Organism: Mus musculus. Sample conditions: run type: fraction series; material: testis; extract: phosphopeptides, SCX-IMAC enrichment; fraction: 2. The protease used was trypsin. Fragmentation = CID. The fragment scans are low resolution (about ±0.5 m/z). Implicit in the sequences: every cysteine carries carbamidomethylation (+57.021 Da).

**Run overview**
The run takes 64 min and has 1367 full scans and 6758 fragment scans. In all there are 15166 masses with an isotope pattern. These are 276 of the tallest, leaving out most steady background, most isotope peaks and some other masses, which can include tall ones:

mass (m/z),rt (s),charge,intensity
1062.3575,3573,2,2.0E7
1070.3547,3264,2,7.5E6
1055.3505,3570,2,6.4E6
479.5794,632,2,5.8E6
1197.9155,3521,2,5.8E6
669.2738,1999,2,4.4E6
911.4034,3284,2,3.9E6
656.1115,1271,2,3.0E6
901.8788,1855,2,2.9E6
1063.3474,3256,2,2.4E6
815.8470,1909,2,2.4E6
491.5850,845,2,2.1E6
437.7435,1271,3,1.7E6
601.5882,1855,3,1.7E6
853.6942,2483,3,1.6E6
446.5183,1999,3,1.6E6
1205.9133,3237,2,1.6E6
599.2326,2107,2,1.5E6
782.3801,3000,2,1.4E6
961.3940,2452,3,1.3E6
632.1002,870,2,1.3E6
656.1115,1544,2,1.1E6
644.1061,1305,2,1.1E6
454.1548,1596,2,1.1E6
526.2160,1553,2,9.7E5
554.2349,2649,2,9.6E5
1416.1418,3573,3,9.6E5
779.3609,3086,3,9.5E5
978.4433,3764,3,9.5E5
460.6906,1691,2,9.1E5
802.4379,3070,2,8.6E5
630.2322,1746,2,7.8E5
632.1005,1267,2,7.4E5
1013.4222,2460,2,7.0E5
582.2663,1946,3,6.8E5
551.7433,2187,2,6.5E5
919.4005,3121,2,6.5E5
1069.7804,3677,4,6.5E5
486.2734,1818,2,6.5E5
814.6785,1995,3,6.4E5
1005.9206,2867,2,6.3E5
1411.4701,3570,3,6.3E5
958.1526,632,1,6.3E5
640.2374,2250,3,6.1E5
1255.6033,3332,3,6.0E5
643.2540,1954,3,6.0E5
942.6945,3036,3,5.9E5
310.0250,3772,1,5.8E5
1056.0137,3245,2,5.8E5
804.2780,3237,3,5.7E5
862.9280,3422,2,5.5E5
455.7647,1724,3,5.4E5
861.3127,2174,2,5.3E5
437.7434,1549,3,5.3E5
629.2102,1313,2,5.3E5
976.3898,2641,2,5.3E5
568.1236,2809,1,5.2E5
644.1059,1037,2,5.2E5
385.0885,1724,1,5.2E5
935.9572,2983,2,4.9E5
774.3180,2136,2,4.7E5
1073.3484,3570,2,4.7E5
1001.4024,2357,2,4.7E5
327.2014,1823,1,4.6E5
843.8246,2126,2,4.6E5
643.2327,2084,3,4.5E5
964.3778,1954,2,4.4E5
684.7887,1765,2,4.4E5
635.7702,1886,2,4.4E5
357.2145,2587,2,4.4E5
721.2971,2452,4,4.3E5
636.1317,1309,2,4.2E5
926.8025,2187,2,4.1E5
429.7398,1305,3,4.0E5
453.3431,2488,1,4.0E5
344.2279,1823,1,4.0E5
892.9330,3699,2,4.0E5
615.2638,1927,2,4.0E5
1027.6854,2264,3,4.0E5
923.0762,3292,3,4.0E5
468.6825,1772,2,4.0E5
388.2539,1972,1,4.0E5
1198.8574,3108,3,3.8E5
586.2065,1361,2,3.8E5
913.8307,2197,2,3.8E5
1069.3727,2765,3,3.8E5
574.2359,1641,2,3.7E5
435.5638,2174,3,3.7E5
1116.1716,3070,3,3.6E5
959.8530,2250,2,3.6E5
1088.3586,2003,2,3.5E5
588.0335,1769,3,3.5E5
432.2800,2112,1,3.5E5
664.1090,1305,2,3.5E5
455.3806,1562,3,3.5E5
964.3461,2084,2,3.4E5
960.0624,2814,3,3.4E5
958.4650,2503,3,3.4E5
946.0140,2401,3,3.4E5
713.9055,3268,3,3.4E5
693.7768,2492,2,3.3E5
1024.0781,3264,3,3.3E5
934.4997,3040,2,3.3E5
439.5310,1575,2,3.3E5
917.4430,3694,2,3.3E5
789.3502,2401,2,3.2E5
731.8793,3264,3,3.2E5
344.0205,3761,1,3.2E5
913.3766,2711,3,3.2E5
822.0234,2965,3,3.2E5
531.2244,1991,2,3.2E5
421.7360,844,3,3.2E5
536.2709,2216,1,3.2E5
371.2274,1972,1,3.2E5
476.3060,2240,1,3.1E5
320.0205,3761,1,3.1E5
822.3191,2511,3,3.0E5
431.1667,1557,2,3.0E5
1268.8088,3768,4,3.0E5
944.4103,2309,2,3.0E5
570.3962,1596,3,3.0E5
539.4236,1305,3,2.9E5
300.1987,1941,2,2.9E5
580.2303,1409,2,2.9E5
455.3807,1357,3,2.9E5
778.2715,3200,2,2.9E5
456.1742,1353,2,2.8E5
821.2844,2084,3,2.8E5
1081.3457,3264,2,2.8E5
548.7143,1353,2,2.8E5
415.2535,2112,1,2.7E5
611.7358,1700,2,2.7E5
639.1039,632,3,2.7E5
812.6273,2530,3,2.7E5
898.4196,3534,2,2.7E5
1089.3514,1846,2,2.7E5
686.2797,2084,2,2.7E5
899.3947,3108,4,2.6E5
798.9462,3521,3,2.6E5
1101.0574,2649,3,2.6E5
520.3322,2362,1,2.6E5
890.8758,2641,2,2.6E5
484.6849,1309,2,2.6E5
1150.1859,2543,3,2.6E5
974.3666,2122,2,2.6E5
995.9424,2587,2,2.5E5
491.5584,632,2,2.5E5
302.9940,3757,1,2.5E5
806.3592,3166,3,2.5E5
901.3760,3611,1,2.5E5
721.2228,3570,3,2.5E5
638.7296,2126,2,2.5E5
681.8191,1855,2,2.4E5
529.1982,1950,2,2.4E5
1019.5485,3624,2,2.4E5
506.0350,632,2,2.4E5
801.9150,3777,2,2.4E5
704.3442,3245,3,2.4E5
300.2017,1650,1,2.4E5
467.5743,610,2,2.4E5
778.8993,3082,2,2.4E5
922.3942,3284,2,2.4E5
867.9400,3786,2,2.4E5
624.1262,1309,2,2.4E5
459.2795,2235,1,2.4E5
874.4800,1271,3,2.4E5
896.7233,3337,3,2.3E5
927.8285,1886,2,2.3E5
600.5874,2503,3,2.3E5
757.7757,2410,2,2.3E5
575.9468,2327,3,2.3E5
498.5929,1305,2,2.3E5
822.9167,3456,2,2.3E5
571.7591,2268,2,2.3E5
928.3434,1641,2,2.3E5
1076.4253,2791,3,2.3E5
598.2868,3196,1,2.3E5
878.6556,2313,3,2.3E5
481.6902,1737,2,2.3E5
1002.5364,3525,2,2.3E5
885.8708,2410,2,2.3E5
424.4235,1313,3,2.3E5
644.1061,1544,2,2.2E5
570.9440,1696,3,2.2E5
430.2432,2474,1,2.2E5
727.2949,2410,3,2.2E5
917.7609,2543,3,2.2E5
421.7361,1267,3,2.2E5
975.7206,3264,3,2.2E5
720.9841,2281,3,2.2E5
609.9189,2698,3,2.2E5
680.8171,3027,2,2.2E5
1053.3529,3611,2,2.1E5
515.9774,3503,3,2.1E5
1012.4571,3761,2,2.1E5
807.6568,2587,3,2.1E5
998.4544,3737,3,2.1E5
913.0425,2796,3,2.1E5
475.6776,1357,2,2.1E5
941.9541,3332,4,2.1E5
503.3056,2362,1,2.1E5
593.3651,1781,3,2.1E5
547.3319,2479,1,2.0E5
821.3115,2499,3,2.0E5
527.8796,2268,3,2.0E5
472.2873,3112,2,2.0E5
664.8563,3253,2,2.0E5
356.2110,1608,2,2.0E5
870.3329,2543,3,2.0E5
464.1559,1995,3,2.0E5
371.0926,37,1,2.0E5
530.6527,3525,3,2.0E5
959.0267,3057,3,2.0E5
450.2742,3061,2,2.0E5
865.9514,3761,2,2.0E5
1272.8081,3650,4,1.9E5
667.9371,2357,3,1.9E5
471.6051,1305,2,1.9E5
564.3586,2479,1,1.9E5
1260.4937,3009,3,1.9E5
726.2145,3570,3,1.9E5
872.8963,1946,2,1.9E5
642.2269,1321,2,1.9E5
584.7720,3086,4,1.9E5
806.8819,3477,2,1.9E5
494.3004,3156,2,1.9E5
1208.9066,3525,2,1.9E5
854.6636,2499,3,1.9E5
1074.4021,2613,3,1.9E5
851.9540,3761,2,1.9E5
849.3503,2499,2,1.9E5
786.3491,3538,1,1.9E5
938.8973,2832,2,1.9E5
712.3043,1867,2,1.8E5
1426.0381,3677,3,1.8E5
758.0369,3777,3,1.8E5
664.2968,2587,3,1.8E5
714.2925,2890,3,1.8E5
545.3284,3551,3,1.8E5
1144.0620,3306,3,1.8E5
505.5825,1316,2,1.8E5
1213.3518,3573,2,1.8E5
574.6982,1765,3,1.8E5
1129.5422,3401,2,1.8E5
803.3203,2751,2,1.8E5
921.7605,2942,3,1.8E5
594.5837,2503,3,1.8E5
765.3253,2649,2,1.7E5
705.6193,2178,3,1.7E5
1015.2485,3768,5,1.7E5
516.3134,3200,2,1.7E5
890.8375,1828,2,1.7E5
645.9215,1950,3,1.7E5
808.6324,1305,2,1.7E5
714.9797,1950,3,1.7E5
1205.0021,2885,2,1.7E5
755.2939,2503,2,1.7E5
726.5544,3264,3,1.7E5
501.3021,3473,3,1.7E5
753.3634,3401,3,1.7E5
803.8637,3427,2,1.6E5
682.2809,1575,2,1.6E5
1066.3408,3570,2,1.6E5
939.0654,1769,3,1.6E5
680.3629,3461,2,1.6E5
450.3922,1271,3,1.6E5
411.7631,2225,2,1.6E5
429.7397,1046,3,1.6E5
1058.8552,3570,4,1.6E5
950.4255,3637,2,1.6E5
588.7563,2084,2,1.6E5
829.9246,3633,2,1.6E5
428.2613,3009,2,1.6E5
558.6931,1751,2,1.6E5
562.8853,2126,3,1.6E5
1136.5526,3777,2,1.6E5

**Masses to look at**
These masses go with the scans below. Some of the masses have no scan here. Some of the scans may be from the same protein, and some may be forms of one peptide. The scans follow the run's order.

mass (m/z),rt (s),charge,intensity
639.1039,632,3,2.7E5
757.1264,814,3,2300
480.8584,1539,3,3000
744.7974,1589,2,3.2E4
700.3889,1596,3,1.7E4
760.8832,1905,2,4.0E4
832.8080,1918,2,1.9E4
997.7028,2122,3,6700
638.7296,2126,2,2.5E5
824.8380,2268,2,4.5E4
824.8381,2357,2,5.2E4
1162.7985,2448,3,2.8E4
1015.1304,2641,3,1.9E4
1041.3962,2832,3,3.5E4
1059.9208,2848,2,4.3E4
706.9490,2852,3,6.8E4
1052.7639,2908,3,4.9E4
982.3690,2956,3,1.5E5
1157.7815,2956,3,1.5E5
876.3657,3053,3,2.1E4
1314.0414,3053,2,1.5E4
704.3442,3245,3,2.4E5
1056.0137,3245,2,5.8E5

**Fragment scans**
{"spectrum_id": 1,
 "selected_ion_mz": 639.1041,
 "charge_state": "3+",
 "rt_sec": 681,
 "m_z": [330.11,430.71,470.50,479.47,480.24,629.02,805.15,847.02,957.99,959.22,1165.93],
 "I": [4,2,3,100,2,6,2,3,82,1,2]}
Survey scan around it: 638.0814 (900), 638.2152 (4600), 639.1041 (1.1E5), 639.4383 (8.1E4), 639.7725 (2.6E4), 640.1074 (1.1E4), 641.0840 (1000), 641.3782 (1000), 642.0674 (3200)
Best hit: not identified

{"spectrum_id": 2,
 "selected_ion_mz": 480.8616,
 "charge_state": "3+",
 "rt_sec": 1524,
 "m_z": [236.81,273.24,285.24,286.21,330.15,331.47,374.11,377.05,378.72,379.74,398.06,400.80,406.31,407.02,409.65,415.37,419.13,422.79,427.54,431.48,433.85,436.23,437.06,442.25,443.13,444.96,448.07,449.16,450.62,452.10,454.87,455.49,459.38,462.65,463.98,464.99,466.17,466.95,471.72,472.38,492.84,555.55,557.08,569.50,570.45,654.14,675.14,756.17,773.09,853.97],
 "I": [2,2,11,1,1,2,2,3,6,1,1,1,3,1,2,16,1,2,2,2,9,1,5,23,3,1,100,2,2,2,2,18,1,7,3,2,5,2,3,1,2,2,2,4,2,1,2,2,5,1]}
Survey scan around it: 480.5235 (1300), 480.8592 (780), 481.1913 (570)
Best hit: S(+79.97)YAEKPDEIT(+79.97)K, moderate, 80%; or SY(+79.97)AEKPDEIT(+79.97)K, very low, 15%
These differ only in where the modification sits.
Protein: Glucose-induced degradation protein 8 homolog (Gid8, Q9D7M1)
Assignments, taking the likeliest candidate: 378.72 = b6++, 448.07 = precursor-H3PO4+++, 452.10 = b8-H3PO4++, 455.49 = y7++, 756.17 = b6

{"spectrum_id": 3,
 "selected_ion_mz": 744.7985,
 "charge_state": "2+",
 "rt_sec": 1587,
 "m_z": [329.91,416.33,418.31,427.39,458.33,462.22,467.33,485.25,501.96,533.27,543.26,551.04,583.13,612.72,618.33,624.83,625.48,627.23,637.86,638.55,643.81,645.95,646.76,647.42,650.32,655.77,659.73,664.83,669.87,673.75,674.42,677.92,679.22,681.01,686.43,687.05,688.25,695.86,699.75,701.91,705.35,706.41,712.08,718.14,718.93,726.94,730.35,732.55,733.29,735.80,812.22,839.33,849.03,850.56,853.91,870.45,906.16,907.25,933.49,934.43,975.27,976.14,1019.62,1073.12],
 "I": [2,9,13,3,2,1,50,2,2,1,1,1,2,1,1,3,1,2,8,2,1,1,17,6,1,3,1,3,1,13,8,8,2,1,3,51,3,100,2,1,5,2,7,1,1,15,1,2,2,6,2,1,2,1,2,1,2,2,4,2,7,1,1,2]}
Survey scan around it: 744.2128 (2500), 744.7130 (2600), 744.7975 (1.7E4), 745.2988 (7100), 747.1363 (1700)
Best hit: (+42.01)-ASSTS(+79.97)PPRS(+79.97)PSGR, high, 85%; or (+42.01)-AS(+79.97)STSPPRS(+79.97)PSGR, very low, 5%
These differ only in where the modification sits.
Protein: Ubiquitin carboxyl-terminal hydrolase 7 (Usp7, E9PXY8)
Assignments, taking the likeliest candidate: 416.33 = y4, 418.31 = y8-H3PO4++, 458.33 = b5-H3PO4, 467.33 = y8++, 583.13 = y5, 695.86 = precursor-H3PO4++, 735.80 = precursor-H2O++, 933.49 = y8, 934.43 = y8 13C, 975.27 = b9-H3PO4, 976.14 = b9-H3PO4 13C

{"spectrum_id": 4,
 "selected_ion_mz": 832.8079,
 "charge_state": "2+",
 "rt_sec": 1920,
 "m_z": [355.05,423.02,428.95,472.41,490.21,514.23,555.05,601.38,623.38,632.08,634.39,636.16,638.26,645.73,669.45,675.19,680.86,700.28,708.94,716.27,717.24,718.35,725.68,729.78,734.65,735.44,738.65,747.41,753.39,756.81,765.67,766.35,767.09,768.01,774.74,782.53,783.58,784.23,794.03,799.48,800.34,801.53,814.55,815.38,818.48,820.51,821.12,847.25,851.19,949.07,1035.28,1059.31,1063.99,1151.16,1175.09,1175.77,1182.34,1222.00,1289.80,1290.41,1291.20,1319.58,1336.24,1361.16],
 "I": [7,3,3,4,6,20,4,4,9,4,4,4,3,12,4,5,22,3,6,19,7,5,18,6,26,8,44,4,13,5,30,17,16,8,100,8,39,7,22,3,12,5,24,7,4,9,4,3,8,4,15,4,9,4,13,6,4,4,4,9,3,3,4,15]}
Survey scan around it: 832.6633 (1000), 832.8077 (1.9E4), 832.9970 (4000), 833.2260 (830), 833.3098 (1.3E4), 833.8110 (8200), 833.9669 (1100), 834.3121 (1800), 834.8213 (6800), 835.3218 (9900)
Best hit: KAEGGASS(+79.97)T(+79.97)PEDADGI, high, 85%; or KAEGGAS(+79.97)ST(+79.97)PEDADGI, very low, 10%
These differ only in where the modification sits.
Protein: Ring finger protein 113A2 (Rnf113a2, Q14B01)
Assignments, taking the likeliest candidate: 514.23 = b6, 632.08 = b13-H3PO4++, 645.73 = b12++, 716.27 = y7, 717.24 = y7 13C, 738.65 = b14++, 767.09 = b15++, 783.58 = precursor-H3PO4++, 851.19 = b9-H3PO4, 949.07 = b9, 1063.99 = y9, 1151.16 = y10, 1175.09 = b11, 1222.00 = y11, 1290.41 = b12, 1336.24 = y13, 1361.16 = b13

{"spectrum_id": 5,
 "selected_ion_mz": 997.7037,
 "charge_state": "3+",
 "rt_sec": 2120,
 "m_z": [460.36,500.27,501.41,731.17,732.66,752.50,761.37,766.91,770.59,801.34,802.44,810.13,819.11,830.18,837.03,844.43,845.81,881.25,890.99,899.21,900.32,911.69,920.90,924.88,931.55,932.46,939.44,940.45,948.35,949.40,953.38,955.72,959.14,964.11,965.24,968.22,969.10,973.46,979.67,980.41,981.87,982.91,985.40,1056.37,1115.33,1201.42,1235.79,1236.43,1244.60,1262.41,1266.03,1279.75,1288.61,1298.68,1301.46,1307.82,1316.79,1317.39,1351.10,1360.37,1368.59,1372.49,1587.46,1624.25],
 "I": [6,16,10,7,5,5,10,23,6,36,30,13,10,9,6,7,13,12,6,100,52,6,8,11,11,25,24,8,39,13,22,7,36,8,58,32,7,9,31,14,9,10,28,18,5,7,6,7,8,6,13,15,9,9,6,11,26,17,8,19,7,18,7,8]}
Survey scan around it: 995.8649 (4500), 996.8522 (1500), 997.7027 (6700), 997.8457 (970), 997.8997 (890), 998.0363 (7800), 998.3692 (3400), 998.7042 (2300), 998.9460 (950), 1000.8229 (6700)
Best hit: SISQSSTDSYSSAASYT(+79.97)DSS(+79.97)DDETSPR, very low, 10%; or SISQSSTDSYSSAASYT(+79.97)DS(+79.97)SDDETSPR, very low, 10%; or SISQSSTDSYSSAAS(+79.97)YTDS(+79.97)SDDETSPR, very low, 10%; or SISQSSTDSYSSAASYT(+79.97)DSSDDETS(+79.97)PR, very low, 5%; or anything else, moderate, 65%
These differ only in where the modification sits.
Protein: Putative adenosylhomocysteinase 3 (Ahcyl2, Q68FL4), if the peptide is right
Assignments, taking the likeliest candidate: 460.36 = y4, 761.37 = y13-H3PO4++, 766.91 = y12++, 801.34 = y13-H2O++ or y7-H2O, 810.13 = y13++, 819.11 = y7, 845.81 = y14++, 881.25 = y15++, 924.88 = y16++, 965.24 = precursor-H3PO4+++, 968.22 = y17++, 1056.37 = b10 or y9-NH3, 1201.42 = y21++, 1288.61 = y23++, 1301.46 = b13, 1316.79 = b24++, 1360.37 = b25++ or b26-H3PO4++, 1372.49 = b14

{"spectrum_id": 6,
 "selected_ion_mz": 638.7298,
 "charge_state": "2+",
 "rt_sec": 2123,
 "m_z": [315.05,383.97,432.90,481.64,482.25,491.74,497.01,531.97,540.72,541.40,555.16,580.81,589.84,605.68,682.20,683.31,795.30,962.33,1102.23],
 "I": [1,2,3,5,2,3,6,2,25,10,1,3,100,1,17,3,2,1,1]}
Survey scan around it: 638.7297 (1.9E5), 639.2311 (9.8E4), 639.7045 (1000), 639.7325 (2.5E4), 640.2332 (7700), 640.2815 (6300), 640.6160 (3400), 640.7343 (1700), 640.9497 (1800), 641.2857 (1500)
Best hit: S(+79.97)FS(+79.97)IS(+79.97)PSRR, low, 60%; or S(+79.97)FS(+79.97)ISPS(+79.97)RR, very low, 20%; or S(+79.97)FSIS(+79.97)PS(+79.97)RR, very low, 15%
These differ only in where the modification sits.
Protein: Protein SON (Son, Q9QX47)
Assignments, taking the likeliest candidate: 315.05 = b2, 383.97 = b3-H3PO4, 432.90 = y7-H3PO4++, 481.64 = y7++, 497.01 = b4-H3PO4, 589.84 = precursor-H3PO4++, 682.20 = y5, 683.31 = y5 13C, 795.30 = y6, 962.33 = y7, 1102.23 = b8

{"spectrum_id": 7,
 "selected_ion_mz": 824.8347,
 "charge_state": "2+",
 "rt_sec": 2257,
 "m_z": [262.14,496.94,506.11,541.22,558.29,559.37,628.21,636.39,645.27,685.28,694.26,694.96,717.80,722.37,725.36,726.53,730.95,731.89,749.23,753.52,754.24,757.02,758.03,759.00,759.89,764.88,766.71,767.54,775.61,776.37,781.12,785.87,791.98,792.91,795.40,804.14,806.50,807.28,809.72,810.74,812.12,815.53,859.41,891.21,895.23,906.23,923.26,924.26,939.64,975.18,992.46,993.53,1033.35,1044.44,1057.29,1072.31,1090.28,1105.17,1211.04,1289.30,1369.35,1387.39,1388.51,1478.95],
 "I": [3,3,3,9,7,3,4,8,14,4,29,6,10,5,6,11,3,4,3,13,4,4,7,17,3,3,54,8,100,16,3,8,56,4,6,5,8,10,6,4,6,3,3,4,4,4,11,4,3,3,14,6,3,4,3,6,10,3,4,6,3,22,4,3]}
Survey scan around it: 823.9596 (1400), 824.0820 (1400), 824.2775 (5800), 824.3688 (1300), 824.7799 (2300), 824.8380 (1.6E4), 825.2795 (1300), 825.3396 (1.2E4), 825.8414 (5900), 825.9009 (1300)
Best hit: TCPSLS(+79.97)PTS(+79.97)PLSNK, very high, 98%
Protein: E3 SUMO-protein ligase PIAS1 (Pias1, O88907)
Assignments: 262.14 = b2, 541.22 = b5-H2O or y5-NH3, 558.29 = y5, 628.21 = b6-H3PO4, 645.27 = y12-H3PO4++, 694.26 = y12++, 775.61 = precursor-H3PO4++, 923.26 = y8, 992.46 = y9-H3PO4, 993.53 = y9-H3PO4 13C, 1072.31 = y9-H2O, 1090.28 = y9 or b10-H3PO4, 1387.39 = y12

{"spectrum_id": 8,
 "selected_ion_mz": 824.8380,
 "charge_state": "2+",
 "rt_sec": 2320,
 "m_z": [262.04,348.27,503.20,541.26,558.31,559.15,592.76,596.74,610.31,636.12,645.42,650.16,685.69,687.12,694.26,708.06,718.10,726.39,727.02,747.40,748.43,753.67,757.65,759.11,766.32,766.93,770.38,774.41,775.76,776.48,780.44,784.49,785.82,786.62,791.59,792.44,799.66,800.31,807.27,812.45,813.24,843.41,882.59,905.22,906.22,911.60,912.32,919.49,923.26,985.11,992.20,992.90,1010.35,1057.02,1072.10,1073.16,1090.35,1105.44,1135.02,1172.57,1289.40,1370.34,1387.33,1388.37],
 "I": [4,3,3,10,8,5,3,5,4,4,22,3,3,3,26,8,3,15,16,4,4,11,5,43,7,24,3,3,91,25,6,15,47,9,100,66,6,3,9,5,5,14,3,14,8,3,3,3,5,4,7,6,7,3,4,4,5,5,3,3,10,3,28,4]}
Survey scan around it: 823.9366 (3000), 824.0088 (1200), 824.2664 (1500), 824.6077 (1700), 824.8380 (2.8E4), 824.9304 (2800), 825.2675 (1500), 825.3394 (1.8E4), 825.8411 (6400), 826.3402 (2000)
Best hit: TCPSLS(+79.97)PTS(+79.97)PLSNK, low, 40%; or TCPSLS(+79.97)PT(+79.97)SPLSNK, low, 40%; or TCPS(+79.97)LS(+79.97)PTSPLSNK, very low, 10%
These differ only in where the modification sits.
Protein: E3 SUMO-protein ligase PIAS1 (Pias1, O88907)
Assignments, taking the likeliest candidate: 262.04 = b2, 348.27 = y3, 541.26 = b5-H2O or y5-NH3, 558.31 = y5, 596.74 = y11-H3PO4++, 645.42 = y12-H3PO4++, 694.26 = y12++, 726.39 = b6, 774.41 = y13++, 775.76 = precursor-H3PO4++, 923.26 = y8, 1105.44 = y10-H3PO4, 1289.40 = y12-H3PO4, 1387.33 = y12

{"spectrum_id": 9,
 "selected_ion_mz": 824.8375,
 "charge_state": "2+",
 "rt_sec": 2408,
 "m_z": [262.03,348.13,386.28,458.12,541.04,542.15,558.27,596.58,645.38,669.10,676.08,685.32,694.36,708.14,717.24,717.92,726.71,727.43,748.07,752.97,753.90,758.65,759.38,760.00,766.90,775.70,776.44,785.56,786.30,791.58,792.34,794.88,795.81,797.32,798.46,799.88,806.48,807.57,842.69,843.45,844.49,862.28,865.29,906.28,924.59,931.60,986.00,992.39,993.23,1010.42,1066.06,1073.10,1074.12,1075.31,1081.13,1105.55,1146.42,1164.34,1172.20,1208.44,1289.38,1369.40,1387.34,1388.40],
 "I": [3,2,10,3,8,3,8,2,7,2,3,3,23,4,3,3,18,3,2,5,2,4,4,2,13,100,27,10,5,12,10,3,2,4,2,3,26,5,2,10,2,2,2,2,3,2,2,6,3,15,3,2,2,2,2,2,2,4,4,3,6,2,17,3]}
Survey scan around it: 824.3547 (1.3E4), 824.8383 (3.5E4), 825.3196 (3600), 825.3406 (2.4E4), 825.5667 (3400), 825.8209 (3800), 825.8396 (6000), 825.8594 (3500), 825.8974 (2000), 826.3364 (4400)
Same precursor as scan 7, but 3 min later. A modification may sit on another residue here, which would move the fragments between the two sites. Recurring here: scan 7's b2, y5 and y12++.
Best hit: TCPS(+79.97)LS(+79.97)PTSPLSNK, very high, 98%
Protein: E3 SUMO-protein ligase PIAS1 (Pias1, O88907)
Assignments: 262.03 = b2, 348.13 = y3, 558.27 = y5, 645.38 = y6, 685.32 = y12-H2O++, 694.36 = y12++, 708.14 = b6-H3PO4, 775.70 = precursor-H3PO4++, 843.45 = y8, 844.49 = y8 13C, 906.28 = b8-H3PO4, 992.39 = y9-H2O, 1010.42 = y9, 1105.55 = y10-H2O

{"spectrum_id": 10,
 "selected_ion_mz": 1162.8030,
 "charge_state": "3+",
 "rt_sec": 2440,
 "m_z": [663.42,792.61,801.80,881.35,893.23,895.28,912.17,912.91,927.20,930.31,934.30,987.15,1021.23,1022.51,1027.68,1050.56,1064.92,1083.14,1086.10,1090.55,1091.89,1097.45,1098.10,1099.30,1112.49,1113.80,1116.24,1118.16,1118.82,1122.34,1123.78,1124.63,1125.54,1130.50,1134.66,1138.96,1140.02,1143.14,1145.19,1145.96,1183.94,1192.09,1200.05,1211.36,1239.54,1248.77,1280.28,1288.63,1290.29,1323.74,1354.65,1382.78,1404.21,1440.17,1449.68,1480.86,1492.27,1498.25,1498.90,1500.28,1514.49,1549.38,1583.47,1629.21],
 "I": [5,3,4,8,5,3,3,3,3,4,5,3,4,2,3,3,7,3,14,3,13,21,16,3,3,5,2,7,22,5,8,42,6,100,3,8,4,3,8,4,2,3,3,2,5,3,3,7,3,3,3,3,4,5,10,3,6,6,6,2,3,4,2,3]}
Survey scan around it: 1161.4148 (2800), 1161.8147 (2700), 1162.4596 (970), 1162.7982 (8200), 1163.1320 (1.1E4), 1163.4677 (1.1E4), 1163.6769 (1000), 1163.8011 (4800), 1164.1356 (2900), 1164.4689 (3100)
Best hit: AAFTTPDHAPLS(+79.97)PQS(+79.97)SVASS(+79.97)GSEQTEEQGSSR, very low, 15%; or AAFTTPDHAPLS(+79.97)PQS(+79.97)SVASSGS(+79.97)EQTEEQGSSR, very low, 15%; or AAFTTPDHAPLS(+79.97)PQSS(+79.97)VASS(+79.97)GSEQTEEQGSSR, very low, 15%; or AAFTTPDHAPLS(+79.97)PQSS(+79.97)VASSGS(+79.97)EQTEEQGSSR, very low, 15%; or anything else, low, 40%
These differ only in where the modification sits.
Protein: Protein Smaug homolog 2 (Samd4b, Q80XS6), if the peptide is right
Assignments, taking the likeliest candidate: 893.23 = y8, 912.17 = b9, 1021.23 = y9, 1122.34 = b11, 1130.50 = precursor-H3PO4+++, 1138.96 = y31+++, 1449.68 = y26++, 1492.27 = b28-H3PO4++, 1514.49 = b14, 1583.47 = b15-H3PO4

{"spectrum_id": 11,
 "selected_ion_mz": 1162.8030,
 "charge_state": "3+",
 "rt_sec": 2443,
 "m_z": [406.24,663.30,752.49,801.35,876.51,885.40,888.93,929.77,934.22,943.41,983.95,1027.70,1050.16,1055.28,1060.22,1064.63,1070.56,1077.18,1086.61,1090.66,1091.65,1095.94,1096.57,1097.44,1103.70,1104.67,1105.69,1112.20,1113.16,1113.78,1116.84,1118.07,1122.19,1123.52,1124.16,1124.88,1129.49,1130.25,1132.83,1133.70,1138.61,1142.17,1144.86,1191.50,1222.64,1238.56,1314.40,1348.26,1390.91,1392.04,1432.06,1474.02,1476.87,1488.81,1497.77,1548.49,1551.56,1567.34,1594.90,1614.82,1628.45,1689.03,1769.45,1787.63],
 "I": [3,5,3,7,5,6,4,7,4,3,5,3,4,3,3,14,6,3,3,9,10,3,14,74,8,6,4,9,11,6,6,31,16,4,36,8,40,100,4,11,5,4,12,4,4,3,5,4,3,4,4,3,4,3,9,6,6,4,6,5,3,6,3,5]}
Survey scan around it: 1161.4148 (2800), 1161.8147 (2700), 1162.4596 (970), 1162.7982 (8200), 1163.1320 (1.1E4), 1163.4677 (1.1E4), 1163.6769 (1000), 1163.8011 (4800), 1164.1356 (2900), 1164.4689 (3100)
Best hit: AAFTTPDHAPLS(+79.97)PQSSVAS(+79.97)SGSEQT(+79.97)EEQGSSR, very low, 20%; or AAFTTPDHAPLS(+79.97)PQSSVASS(+79.97)GSEQT(+79.97)EEQGSSR, very low, 20%; or AAFTTPDHAPLS(+79.97)PQSSVAS(+79.97)SGS(+79.97)EQTEEQGSSR, very low, 15%; or AAFTTPDHAPLS(+79.97)PQSSVASS(+79.97)GS(+79.97)EQTEEQGSSR, very low, 15%; or anything else, very low, 30%
These differ only in where the modification sits.
Protein: Protein Smaug homolog 2 (Samd4b, Q80XS6), if the peptide is right
Assignments, taking the likeliest candidate: 406.24 = y4, 663.30 = y6, 752.49 = b15-H3PO4++, 943.41 = y17++, 1090.66 = y20-H2O++, 1130.25 = precursor-H3PO4+++, 1144.86 = b23-H3PO4++, 1191.50 = b12-H3PO4, 1348.26 = b25++, 1392.04 = y25++, 1497.77 = b14-NH3 or y27++, 1628.45 = y14

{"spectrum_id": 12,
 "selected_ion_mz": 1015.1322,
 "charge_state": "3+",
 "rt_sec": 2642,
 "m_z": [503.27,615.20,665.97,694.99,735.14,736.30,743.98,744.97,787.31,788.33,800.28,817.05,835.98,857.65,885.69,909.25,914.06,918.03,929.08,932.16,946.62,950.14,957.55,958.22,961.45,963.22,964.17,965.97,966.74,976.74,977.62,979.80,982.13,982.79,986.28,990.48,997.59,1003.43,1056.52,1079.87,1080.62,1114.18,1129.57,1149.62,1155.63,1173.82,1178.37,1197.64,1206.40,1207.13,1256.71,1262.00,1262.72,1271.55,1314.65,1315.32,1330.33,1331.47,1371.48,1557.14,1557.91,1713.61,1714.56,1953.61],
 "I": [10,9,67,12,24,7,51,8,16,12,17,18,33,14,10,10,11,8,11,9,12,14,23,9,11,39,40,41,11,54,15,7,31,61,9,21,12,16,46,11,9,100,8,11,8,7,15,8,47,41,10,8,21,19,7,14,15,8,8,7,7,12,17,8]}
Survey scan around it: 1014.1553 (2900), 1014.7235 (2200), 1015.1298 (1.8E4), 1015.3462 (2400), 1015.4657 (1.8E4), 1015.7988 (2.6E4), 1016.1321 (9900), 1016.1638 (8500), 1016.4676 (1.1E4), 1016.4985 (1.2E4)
Best hit: (+42.01)-MQNSEGGADSPASVALRPAAQPMPAS(+79.97)PQR, very high, 99%
Protein: DNA-binding protein RFX2 (Rfx2, P48379)
Assignments: 503.27 = b4, 615.20 = b5-NH3, 665.97 = y12++, 694.99 = y13-H3PO4++, 735.14 = y6, 736.30 = y6 13C, 743.98 = y13++, 800.28 = y14++, 817.05 = b8, 835.98 = y15++, 857.65 = b17++, 885.69 = y16++, 914.06 = b9-H2O, 929.08 = y17++, 932.16 = b9, 957.55 = y28+++, 963.22 = y8, 964.17 = y18++ or y19-H3PO4++, 976.74 = b20++, 982.79 = precursor-H3PO4+++, 1056.52 = y20++, 1080.62 = b22-H2O++, 1114.18 = y21++, 1129.57 = y23-H3PO4++, 1149.62 = y22++, 1178.37 = y23++, 1197.64 = y24-H2O++, 1206.40 = y24++, 1262.00 = y25-H2O++, 1271.55 = y25++, 1314.65 = y26++, 1330.33 = y12, 1331.47 = y12 13C, 1371.48 = y27++ or b27++, 1713.61 = b17

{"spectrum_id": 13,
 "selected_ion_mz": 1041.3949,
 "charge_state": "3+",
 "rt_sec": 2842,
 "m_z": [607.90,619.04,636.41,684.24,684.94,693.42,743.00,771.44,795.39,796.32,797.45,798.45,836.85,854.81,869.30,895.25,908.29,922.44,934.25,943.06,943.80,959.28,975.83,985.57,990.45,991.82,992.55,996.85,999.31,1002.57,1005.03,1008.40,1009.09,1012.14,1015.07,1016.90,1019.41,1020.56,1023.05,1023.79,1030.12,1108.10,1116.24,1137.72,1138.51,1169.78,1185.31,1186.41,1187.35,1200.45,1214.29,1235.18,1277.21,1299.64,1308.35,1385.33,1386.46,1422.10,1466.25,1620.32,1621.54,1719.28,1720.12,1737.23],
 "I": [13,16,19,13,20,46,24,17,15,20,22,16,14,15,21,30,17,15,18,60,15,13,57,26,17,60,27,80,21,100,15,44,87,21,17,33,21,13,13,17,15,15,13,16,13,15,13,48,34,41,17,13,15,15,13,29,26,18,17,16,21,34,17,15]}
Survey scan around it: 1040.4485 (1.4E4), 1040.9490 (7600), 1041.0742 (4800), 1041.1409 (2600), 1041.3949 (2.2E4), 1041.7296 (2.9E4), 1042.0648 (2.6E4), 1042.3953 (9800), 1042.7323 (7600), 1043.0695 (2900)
Best hit: ELAIT(+79.97)DS(+79.97)EHS(+79.97)DAEVSCTENGTFNLSR, very low, 30%; or ELAIT(+79.97)DSEHS(+79.97)DAEVS(+79.97)CTENGTFNLSR, very low, 20%; or anything else, low, 50%
These differ only in where the modification sits.
Protein: Reticulophagy regulator 3 (Retreg3, Q9CQV4), if the peptide is right
Assignments, taking the likeliest candidate: 636.41 = y5, 693.42 = y12++, 743.00 = y13++, 869.30 = b14++, 908.29 = y8, 943.80 = b16-H3PO4++, 1009.09 = precursor-H3PO4+++, 1019.41 = b8, 1020.56 = b8 13C, 1108.10 = b18++ or y19-H2O++, 1116.24 = b19-H3PO4++, 1200.45 = y20++, 1299.64 = y22-H3PO4++, 1422.10 = b24-H2O++

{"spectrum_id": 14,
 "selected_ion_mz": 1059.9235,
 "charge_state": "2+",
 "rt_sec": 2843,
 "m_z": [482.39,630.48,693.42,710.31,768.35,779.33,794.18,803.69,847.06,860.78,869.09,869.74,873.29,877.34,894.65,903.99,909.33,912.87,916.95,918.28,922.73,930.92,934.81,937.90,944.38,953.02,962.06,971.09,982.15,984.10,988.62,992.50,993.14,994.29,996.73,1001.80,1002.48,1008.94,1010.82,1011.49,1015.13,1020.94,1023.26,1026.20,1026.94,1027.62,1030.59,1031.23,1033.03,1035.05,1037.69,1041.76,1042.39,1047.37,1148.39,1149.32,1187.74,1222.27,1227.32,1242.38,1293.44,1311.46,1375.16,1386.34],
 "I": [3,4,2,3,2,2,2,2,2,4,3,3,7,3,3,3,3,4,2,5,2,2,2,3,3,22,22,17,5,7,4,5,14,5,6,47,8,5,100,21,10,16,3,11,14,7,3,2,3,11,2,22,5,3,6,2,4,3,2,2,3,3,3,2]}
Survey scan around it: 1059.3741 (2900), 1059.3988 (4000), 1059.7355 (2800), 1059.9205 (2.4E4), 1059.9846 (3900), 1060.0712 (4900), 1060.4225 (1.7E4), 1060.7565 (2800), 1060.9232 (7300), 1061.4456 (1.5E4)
Best hit: WPFSGKTS(+79.97)PSSS(+79.97)PASLS(+79.97)R, very low, 35%; or WPFS(+79.97)GKTSPSSS(+79.97)PASLS(+79.97)R, very low, 5%; or WPFSGKT(+79.97)SPSSS(+79.97)PASLS(+79.97)R, very low, 5%; or anything else, low, 55%
These differ only in where the modification sits.
Protein: Choline-phosphate cytidylyltransferase A (Pcyt1a, P49586), if the peptide is right
Assignments, taking the likeliest candidate: 710.31 = y6, 779.33 = y7-H3PO4, 873.29 = b8-H3PO4, 877.34 = y7, 1010.82 = precursor-H3PO4++, 1148.39 = y10, 1149.32 = y10 13C, 1242.38 = b11, 1311.46 = b12-H3PO4

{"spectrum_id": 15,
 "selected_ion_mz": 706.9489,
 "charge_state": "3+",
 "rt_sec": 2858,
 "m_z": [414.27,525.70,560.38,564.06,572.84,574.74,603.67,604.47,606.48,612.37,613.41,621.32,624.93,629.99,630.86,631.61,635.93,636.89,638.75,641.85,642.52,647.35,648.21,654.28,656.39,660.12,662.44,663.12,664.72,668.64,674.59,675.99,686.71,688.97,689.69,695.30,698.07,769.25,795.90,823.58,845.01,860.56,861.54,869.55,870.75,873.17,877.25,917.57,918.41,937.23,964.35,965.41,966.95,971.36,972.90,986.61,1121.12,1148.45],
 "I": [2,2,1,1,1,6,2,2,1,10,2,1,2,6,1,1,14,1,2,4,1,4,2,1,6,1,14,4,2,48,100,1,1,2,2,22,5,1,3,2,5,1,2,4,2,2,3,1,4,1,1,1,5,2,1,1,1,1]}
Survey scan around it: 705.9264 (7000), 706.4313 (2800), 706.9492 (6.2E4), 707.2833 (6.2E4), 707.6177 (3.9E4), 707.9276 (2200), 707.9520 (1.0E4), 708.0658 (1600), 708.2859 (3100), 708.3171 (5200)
Best hit: WPFSGKTS(+79.97)PSSS(+79.97)PAS(+79.97)LSR, very low, 20%; or WPFS(+79.97)GKTSPSSS(+79.97)PAS(+79.97)LSR, very low, 20%; or WPFS(+79.97)GKTSPSSS(+79.97)PASLS(+79.97)R, very low, 20%; or WPFSGKTS(+79.97)PSSS(+79.97)PASLS(+79.97)R, very low, 15%; or anything else, very low, 25%
These differ only in where the modification sits.
Protein: Choline-phosphate cytidylyltransferase A (Pcyt1a, P49586), if the peptide is right
Assignments, taking the likeliest candidate: 574.74 = y10++, 612.37 = y6-H3PO4, 656.39 = b12-H3PO4++, 674.59 = precursor-H3PO4+++, 795.90 = y15-H3PO4++, 845.01 = y15++, 869.55 = y16-H3PO4++, 877.25 = y7, 966.95 = y17++, 971.36 = b8

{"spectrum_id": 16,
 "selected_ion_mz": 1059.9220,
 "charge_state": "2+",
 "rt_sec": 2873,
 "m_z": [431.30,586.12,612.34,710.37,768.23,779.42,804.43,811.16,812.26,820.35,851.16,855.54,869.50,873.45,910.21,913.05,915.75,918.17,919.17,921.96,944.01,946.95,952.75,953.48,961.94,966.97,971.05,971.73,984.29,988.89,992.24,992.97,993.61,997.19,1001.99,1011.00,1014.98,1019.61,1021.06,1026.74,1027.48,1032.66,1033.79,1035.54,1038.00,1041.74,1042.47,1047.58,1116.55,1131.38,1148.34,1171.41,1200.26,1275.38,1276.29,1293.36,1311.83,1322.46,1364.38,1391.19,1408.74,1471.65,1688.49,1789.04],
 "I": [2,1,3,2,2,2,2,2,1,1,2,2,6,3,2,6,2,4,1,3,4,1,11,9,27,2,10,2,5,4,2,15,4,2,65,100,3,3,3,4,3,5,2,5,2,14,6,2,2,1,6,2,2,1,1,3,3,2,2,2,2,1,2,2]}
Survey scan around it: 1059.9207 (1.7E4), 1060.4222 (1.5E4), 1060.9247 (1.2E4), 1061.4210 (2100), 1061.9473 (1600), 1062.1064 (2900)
Best hit: WPFSGKTS(+79.97)PSSS(+79.97)PASLS(+79.97)R, very low, 25%; or WPFSGKTS(+79.97)PSSS(+79.97)PAS(+79.97)LSR, very low, 25%; or WPFSGKTS(+79.97)PS(+79.97)SSPASLS(+79.97)R, very low, 10%; or WPFSGKTS(+79.97)PS(+79.97)SSPAS(+79.97)LSR, very low, 10%; or anything else, very low, 30%
These differ only in where the modification sits.
Protein: Choline-phosphate cytidylyltransferase A (Pcyt1a, P49586), if the peptide is right
Assignments, taking the likeliest candidate: 612.34 = y6-H3PO4, 710.37 = y6, 779.42 = y7-H3PO4, 869.50 = y16-H3PO4++, 873.45 = b8-H3PO4, 953.48 = y9-H3PO4 or b8-H2O, 971.05 = b8, 1011.00 = precursor-H3PO4++, 1148.34 = y10, 1408.74 = b13-H3PO4

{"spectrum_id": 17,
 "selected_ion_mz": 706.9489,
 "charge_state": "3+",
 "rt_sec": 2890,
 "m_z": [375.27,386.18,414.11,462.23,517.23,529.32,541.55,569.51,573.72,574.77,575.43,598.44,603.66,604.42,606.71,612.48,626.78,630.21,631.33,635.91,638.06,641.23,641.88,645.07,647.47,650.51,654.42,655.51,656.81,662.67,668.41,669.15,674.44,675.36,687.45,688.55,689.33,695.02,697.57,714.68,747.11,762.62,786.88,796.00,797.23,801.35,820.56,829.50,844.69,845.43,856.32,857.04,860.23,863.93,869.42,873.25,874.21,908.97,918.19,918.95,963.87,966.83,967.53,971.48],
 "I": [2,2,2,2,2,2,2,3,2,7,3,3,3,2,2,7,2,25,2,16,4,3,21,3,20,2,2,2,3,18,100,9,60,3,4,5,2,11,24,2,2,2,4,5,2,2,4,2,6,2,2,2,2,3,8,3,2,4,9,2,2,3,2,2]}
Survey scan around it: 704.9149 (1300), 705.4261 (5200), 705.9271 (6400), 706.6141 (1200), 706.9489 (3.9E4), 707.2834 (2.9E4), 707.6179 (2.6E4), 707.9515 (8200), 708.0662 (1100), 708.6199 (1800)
Best hit: WPFSGKTS(+79.97)PSS(+79.97)S(+79.97)PASLSR, very low, 30%; or WPFSGKTS(+79.97)PS(+79.97)SS(+79.97)PASLSR, very low, 20%; or WPFSGKT(+79.97)S(+79.97)PSSS(+79.97)PASLSR, very low, 5%; or WPFS(+79.97)GKTSPSS(+79.97)S(+79.97)PASLSR, very low, 5%; or anything else, low, 40%
These differ only in where the modification sits.
Protein: Choline-phosphate cytidylyltransferase A (Pcyt1a, P49586), if the peptide is right
Assignments, taking the likeliest candidate: 574.77 = y10++, 630.21 = y6, 631.33 = y6 13C, 674.44 = precursor-H3PO4+++, 796.00 = y15-H3PO4++, 801.35 = y14++, 869.42 = y16-H3PO4++, 918.19 = y17-H3PO4++ or y16++, 966.83 = y17++

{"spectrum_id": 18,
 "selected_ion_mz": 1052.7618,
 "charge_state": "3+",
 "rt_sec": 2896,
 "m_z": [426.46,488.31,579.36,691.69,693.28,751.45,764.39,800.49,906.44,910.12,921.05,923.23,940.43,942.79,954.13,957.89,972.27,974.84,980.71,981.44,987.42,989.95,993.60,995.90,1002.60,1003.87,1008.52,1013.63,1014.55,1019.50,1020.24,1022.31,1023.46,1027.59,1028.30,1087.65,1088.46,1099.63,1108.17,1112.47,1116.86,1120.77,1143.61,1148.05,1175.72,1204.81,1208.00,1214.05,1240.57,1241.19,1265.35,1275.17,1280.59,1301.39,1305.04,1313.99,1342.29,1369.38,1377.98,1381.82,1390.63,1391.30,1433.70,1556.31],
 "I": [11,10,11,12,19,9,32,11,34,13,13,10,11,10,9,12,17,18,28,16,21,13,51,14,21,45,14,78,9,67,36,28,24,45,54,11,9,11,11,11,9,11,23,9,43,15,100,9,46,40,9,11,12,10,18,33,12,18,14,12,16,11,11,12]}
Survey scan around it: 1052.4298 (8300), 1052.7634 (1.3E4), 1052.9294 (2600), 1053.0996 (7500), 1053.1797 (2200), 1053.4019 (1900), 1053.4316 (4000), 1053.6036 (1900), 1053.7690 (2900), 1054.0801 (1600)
Best hit: ESLAQGPDAATADELSS(+79.97)LGS(+79.97)DSEANGFAER picked at isotope +1, very low, 30%; or ESLAQGPDAATADELS(+79.97)S(+79.97)LGSDSEANGFAER picked at isotope +1, very low, 25%; or ESLAQGPDAATADELSS(+79.97)LGSDS(+79.97)EANGFAER picked at isotope +1, very low, 15%; or ESLAQGPDAATADELS(+79.97)SLGS(+79.97)DSEANGFAER picked at isotope +1, very low, 5%; or anything else, very low, 25%
These differ only in where the modification sits.
Protein: TBC1 domain family member 10A (Tbc1d10a, P58802), if the peptide is right
Assignments, taking the likeliest candidate: 579.36 = y5, 693.28 = y6, 751.45 = y14-H3PO4++, 764.39 = y7, 800.49 = y14++, 910.12 = b18-H2O++, 940.43 = b10, 1019.50 = precursor-H3PO4+++, 1022.31 = y18++ or b20-H2O++, 1099.63 = y20-H2O++, 1112.47 = b12, 1313.99 = y25++, 1342.29 = b27-H3PO4++, 1377.98 = y26++ or b28-H3PO4++, 1391.30 = b27++

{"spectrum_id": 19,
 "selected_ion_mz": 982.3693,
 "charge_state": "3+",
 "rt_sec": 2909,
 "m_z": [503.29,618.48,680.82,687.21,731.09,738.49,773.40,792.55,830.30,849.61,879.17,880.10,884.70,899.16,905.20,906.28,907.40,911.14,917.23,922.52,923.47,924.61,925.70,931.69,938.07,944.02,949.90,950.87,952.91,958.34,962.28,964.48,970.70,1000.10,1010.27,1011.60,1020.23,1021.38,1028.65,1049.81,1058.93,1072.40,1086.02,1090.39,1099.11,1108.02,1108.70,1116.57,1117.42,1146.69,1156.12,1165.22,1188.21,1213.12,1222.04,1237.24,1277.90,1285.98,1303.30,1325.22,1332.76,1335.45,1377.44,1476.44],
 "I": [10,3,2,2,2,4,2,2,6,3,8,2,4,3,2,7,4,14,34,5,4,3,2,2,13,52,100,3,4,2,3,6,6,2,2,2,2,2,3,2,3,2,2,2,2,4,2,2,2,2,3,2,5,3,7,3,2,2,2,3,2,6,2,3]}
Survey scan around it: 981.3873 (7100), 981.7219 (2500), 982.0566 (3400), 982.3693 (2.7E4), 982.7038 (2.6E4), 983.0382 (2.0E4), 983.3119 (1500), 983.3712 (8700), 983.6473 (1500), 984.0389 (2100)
Best hit: APLSFTNPLHS(+79.97)DDS(+79.97)DS(+79.97)DGGSSDGAVTR, low, 55%; or APLS(+79.97)FTNPLHSDDS(+79.97)DS(+79.97)DGGSSDGAVTR, very low, 10%; or APLS(+79.97)FTNPLHS(+79.97)DDSDS(+79.97)DGGSSDGAVTR, very low, 5%; or anything else, very low, 30%
These differ only in where the modification sits.
Protein: Tyrosine-protein phosphatase non-receptor type 12 (Ptpn12, P35831), if the peptide is right
Assignments, taking the likeliest candidate: 503.29 = y5, 830.30 = b15-H3PO4++, 879.17 = b15++, 906.28 = y10, 907.40 = y10 13C, 949.90 = precursor-H3PO4+++, 1000.10 = b18-H3PO4++, 1010.27 = y19-H3PO4++, 1021.38 = y11, 1090.39 = y12-H3PO4, 1108.02 = y20++, 1188.21 = y12, 1222.04 = b22++, 1285.98 = b24++, 1303.30 = y13, 1335.45 = b25++

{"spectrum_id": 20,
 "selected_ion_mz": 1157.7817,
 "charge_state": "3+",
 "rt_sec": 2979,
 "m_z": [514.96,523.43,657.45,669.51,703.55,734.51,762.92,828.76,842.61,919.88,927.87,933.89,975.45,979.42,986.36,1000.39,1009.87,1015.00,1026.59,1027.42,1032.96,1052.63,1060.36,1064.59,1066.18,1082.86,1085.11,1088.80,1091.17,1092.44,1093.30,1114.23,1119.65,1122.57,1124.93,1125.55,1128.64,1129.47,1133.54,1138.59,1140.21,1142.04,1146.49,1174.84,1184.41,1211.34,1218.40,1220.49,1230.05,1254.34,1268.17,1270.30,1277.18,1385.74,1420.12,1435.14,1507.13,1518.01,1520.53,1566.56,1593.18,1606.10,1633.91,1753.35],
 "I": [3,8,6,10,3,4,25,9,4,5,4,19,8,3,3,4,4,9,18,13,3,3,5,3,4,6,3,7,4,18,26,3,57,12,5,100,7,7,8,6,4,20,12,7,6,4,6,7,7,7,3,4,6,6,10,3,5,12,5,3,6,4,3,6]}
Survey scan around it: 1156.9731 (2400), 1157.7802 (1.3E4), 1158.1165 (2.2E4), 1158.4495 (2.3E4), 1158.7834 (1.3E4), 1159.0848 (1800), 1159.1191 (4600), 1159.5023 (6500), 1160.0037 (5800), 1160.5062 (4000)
Best hit: (+42.01)-S(+79.97)DLGS(+79.97)EELEEEGENDLGEYEGERNEVGER, high, 90%
Protein: Radial spoke head 1 homolog (Rsph1, Q8VIG3)
Assignments: 523.43 = y9++, 669.51 = y11++, 933.89 = y16++, 1026.59 = y18++, 1091.17 = y19++, 1125.55 = precursor-H3PO4+++, 1146.49 = y20-H2O++, 1507.13 = b26-H3PO4++, 1518.01 = y26++

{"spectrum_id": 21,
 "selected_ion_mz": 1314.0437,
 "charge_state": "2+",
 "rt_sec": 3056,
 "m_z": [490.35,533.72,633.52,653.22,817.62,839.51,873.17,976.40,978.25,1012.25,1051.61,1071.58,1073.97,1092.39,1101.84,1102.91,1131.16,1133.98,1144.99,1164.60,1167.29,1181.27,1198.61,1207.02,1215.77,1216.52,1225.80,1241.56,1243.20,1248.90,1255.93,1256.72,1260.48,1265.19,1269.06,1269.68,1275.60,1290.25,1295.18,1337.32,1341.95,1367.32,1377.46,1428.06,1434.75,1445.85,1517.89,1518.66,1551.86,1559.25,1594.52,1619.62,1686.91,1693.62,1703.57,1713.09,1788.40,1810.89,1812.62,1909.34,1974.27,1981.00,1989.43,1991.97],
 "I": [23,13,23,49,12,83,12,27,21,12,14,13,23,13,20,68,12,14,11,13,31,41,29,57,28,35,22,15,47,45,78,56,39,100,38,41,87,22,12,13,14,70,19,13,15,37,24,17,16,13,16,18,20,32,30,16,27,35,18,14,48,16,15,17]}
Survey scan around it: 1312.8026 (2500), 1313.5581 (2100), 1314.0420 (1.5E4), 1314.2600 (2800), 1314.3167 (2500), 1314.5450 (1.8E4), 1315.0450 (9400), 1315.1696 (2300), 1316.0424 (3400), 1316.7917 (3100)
Best hit: (+42.01)-SDLGSEELEEEGENDLGEYEGER, high, 90%
Protein: Radial spoke head 1 homolog (Rsph1, Q8VIG3)
Assignments: 653.22 = y5, 839.51 = y7, 873.17 = b8, 1131.16 = b10, 1181.27 = y10, 1260.48 = b11, 1367.32 = y12, 1788.40 = b16

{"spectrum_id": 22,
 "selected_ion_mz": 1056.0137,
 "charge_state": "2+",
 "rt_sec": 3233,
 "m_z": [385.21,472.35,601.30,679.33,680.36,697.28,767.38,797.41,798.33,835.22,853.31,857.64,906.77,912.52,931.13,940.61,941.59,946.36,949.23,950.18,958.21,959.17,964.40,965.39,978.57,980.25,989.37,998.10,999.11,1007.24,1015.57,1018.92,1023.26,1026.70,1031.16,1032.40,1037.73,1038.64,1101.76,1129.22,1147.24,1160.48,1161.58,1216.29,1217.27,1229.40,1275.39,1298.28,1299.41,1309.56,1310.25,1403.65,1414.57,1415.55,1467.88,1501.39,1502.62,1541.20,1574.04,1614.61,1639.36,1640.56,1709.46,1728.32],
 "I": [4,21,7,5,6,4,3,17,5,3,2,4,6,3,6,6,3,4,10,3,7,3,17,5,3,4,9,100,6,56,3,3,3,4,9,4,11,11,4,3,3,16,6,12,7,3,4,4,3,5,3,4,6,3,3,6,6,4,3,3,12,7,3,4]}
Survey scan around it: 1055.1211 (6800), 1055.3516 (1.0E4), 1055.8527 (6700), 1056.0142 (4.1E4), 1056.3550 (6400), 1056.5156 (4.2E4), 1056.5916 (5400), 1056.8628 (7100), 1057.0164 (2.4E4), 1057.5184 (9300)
Best hit: LVGLNLSSS(+79.97)PVS(+79.97)PVESPLR, very high, 98%
Protein: Spindle and centriole-associated protein 1 (Spice1, Q8C804)
Assignments: 385.21 = y3, 472.35 = y4, 601.30 = y5, 679.33 = b7-H2O, 680.36 = b7-NH3, 697.28 = b7, 767.38 = b8-NH3, 797.41 = y7, 798.33 = y7 13C, 853.31 = b9-H3PO4, 946.36 = y8-H2O, 964.40 = y8, 1007.24 = precursor-H3PO4++, 1160.48 = y10, 1161.58 = y10 13C, 1309.56 = y11-H2O, 1403.65 = y13-H3PO4, 1414.57 = y12, 1415.55 = y12 13C, 1614.61 = y14

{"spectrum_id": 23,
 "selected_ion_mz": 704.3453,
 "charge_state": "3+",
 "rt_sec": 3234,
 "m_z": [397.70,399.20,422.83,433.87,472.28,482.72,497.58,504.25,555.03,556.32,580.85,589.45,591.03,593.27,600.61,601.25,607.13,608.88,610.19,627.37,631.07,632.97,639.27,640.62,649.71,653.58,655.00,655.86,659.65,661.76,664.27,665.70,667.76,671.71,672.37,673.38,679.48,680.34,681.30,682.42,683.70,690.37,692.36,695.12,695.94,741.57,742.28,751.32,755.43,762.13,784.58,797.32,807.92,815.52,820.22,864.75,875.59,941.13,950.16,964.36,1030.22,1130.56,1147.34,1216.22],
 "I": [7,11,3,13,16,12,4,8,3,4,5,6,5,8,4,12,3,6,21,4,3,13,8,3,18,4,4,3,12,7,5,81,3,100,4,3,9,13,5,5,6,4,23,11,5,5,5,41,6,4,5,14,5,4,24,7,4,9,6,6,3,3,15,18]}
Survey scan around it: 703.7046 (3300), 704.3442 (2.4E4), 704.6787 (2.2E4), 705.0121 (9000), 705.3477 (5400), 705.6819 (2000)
Same neutral mass as scan 22, in a different charge state and at about the same time. Shared peaks include that scan's y4, y5, y7 and y8.
Best hit: LVGLNLSSS(+79.97)PVS(+79.97)PVESPLR, high, 95%
Protein: Spindle and centriole-associated protein 1 (Spice1, Q8C804)
Assignments: 399.20 = y7++, 433.87 = y8-H3PO4++, 472.28 = y4, 482.72 = y8++, 580.85 = y10++, 593.27 = b6-NH3, 601.25 = y5, 608.88 = b12-H3PO4++, 610.19 = b6, 664.27 = y11++, 671.71 = precursor-H3PO4+++, 680.34 = b7-NH3, 681.30 = b7-NH3 13C, 751.32 = y13++, 797.32 = y7, 807.92 = y14++, 820.22 = b15++, 864.75 = y15++, 964.36 = y8, 1147.34 = b11

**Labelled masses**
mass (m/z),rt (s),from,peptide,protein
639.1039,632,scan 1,no label,-
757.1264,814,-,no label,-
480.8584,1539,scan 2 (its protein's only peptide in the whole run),S(+79.97)YAEKPDEIT(+79.97)K (site uncertain),Gid8 (rests on one peptide)
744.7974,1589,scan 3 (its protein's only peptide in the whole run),(+42.01)-ASSTS(+79.97)PPRS(+79.97)PSGR (site uncertain),Usp7 (rests on one peptide)
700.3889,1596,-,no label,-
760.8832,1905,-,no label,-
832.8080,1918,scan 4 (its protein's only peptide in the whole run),KAEGGASS(+79.97)T(+79.97)PEDADGI (site uncertain),Rnf113a2 (rests on one peptide)
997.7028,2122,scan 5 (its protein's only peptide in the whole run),SISQSSTDSYSSAASYT(+79.97)DSS(+79.97)DDETSPR (only a guess),"Ahcyl2, if the peptide is right (rests on one peptide)"
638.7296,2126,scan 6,S(+79.97)FS(+79.97)IS(+79.97)PSRR (site uncertain),Son
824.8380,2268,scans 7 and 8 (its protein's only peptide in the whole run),TCPSLS(+79.97)PTS(+79.97)PLSNK,Pias1 (rests on one peptide)
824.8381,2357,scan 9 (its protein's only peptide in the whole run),TCPS(+79.97)LS(+79.97)PTSPLSNK,Pias1 (rests on one peptide)
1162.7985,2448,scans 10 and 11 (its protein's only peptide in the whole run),AAFTTPDHAPLS(+79.97)PQSSVAS(+79.97)SGSEQT(+79.97)EEQGSSR (only a guess),"Samd4b, if the peptide is right (rests on one peptide)"
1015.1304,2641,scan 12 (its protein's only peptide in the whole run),(+42.01)-MQNSEGGADSPASVALRPAAQPMPAS(+79.97)PQR,Rfx2 (rests on one peptide)
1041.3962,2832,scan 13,ELAIT(+79.97)DS(+79.97)EHS(+79.97)DAEVSCTENGTFNLSR (only a guess),"Retreg3, if the peptide is right"
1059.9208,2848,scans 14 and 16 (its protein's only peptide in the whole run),WPFSGKTS(+79.97)PSSS(+79.97)PASLS(+79.97)R (only a guess),"Pcyt1a, if the peptide is right (rests on one peptide)"
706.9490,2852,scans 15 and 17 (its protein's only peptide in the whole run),WPFSGKTS(+79.97)PSS(+79.97)S(+79.97)PASLSR (only a guess),"Pcyt1a, if the peptide is right (rests on one peptide)"
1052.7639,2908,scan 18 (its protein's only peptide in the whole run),ESLAQGPDAATADELSS(+79.97)LGS(+79.97)DSEANGFAER picked at isotope +1 (only a guess),"Tbc1d10a, if the peptide is right (rests on one peptide)"
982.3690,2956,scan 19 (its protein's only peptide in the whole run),APLSFTNPLHS(+79.97)DDS(+79.97)DS(+79.97)DGGSSDGAVTR (uncertain),"Ptpn12, if the peptide is right (rests on one peptide)"
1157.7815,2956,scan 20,(+42.01)-S(+79.97)DLGS(+79.97)EELEEEGENDLGEYEGERNEVGER,Rsph1
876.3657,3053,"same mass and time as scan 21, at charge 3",(+42.01)-SDLGSEELEEEGENDLGEYEGER,Rsph1
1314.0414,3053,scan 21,(+42.01)-SDLGSEELEEEGENDLGEYEGER,Rsph1
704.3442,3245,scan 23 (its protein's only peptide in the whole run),LVGLNLSSS(+79.97)PVS(+79.97)PVESPLR,Spice1 (rests on one peptide)
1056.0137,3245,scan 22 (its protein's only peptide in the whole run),LVGLNLSSS(+79.97)PVS(+79.97)PVESPLR,Spice1 (rests on one peptide)

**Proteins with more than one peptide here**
- Scans 20 and 21: 2 peptides of Radial spoke head 1 homolog (Rsph1, Q8VIG3). These scans cover residues 2-30 of its 301 residues.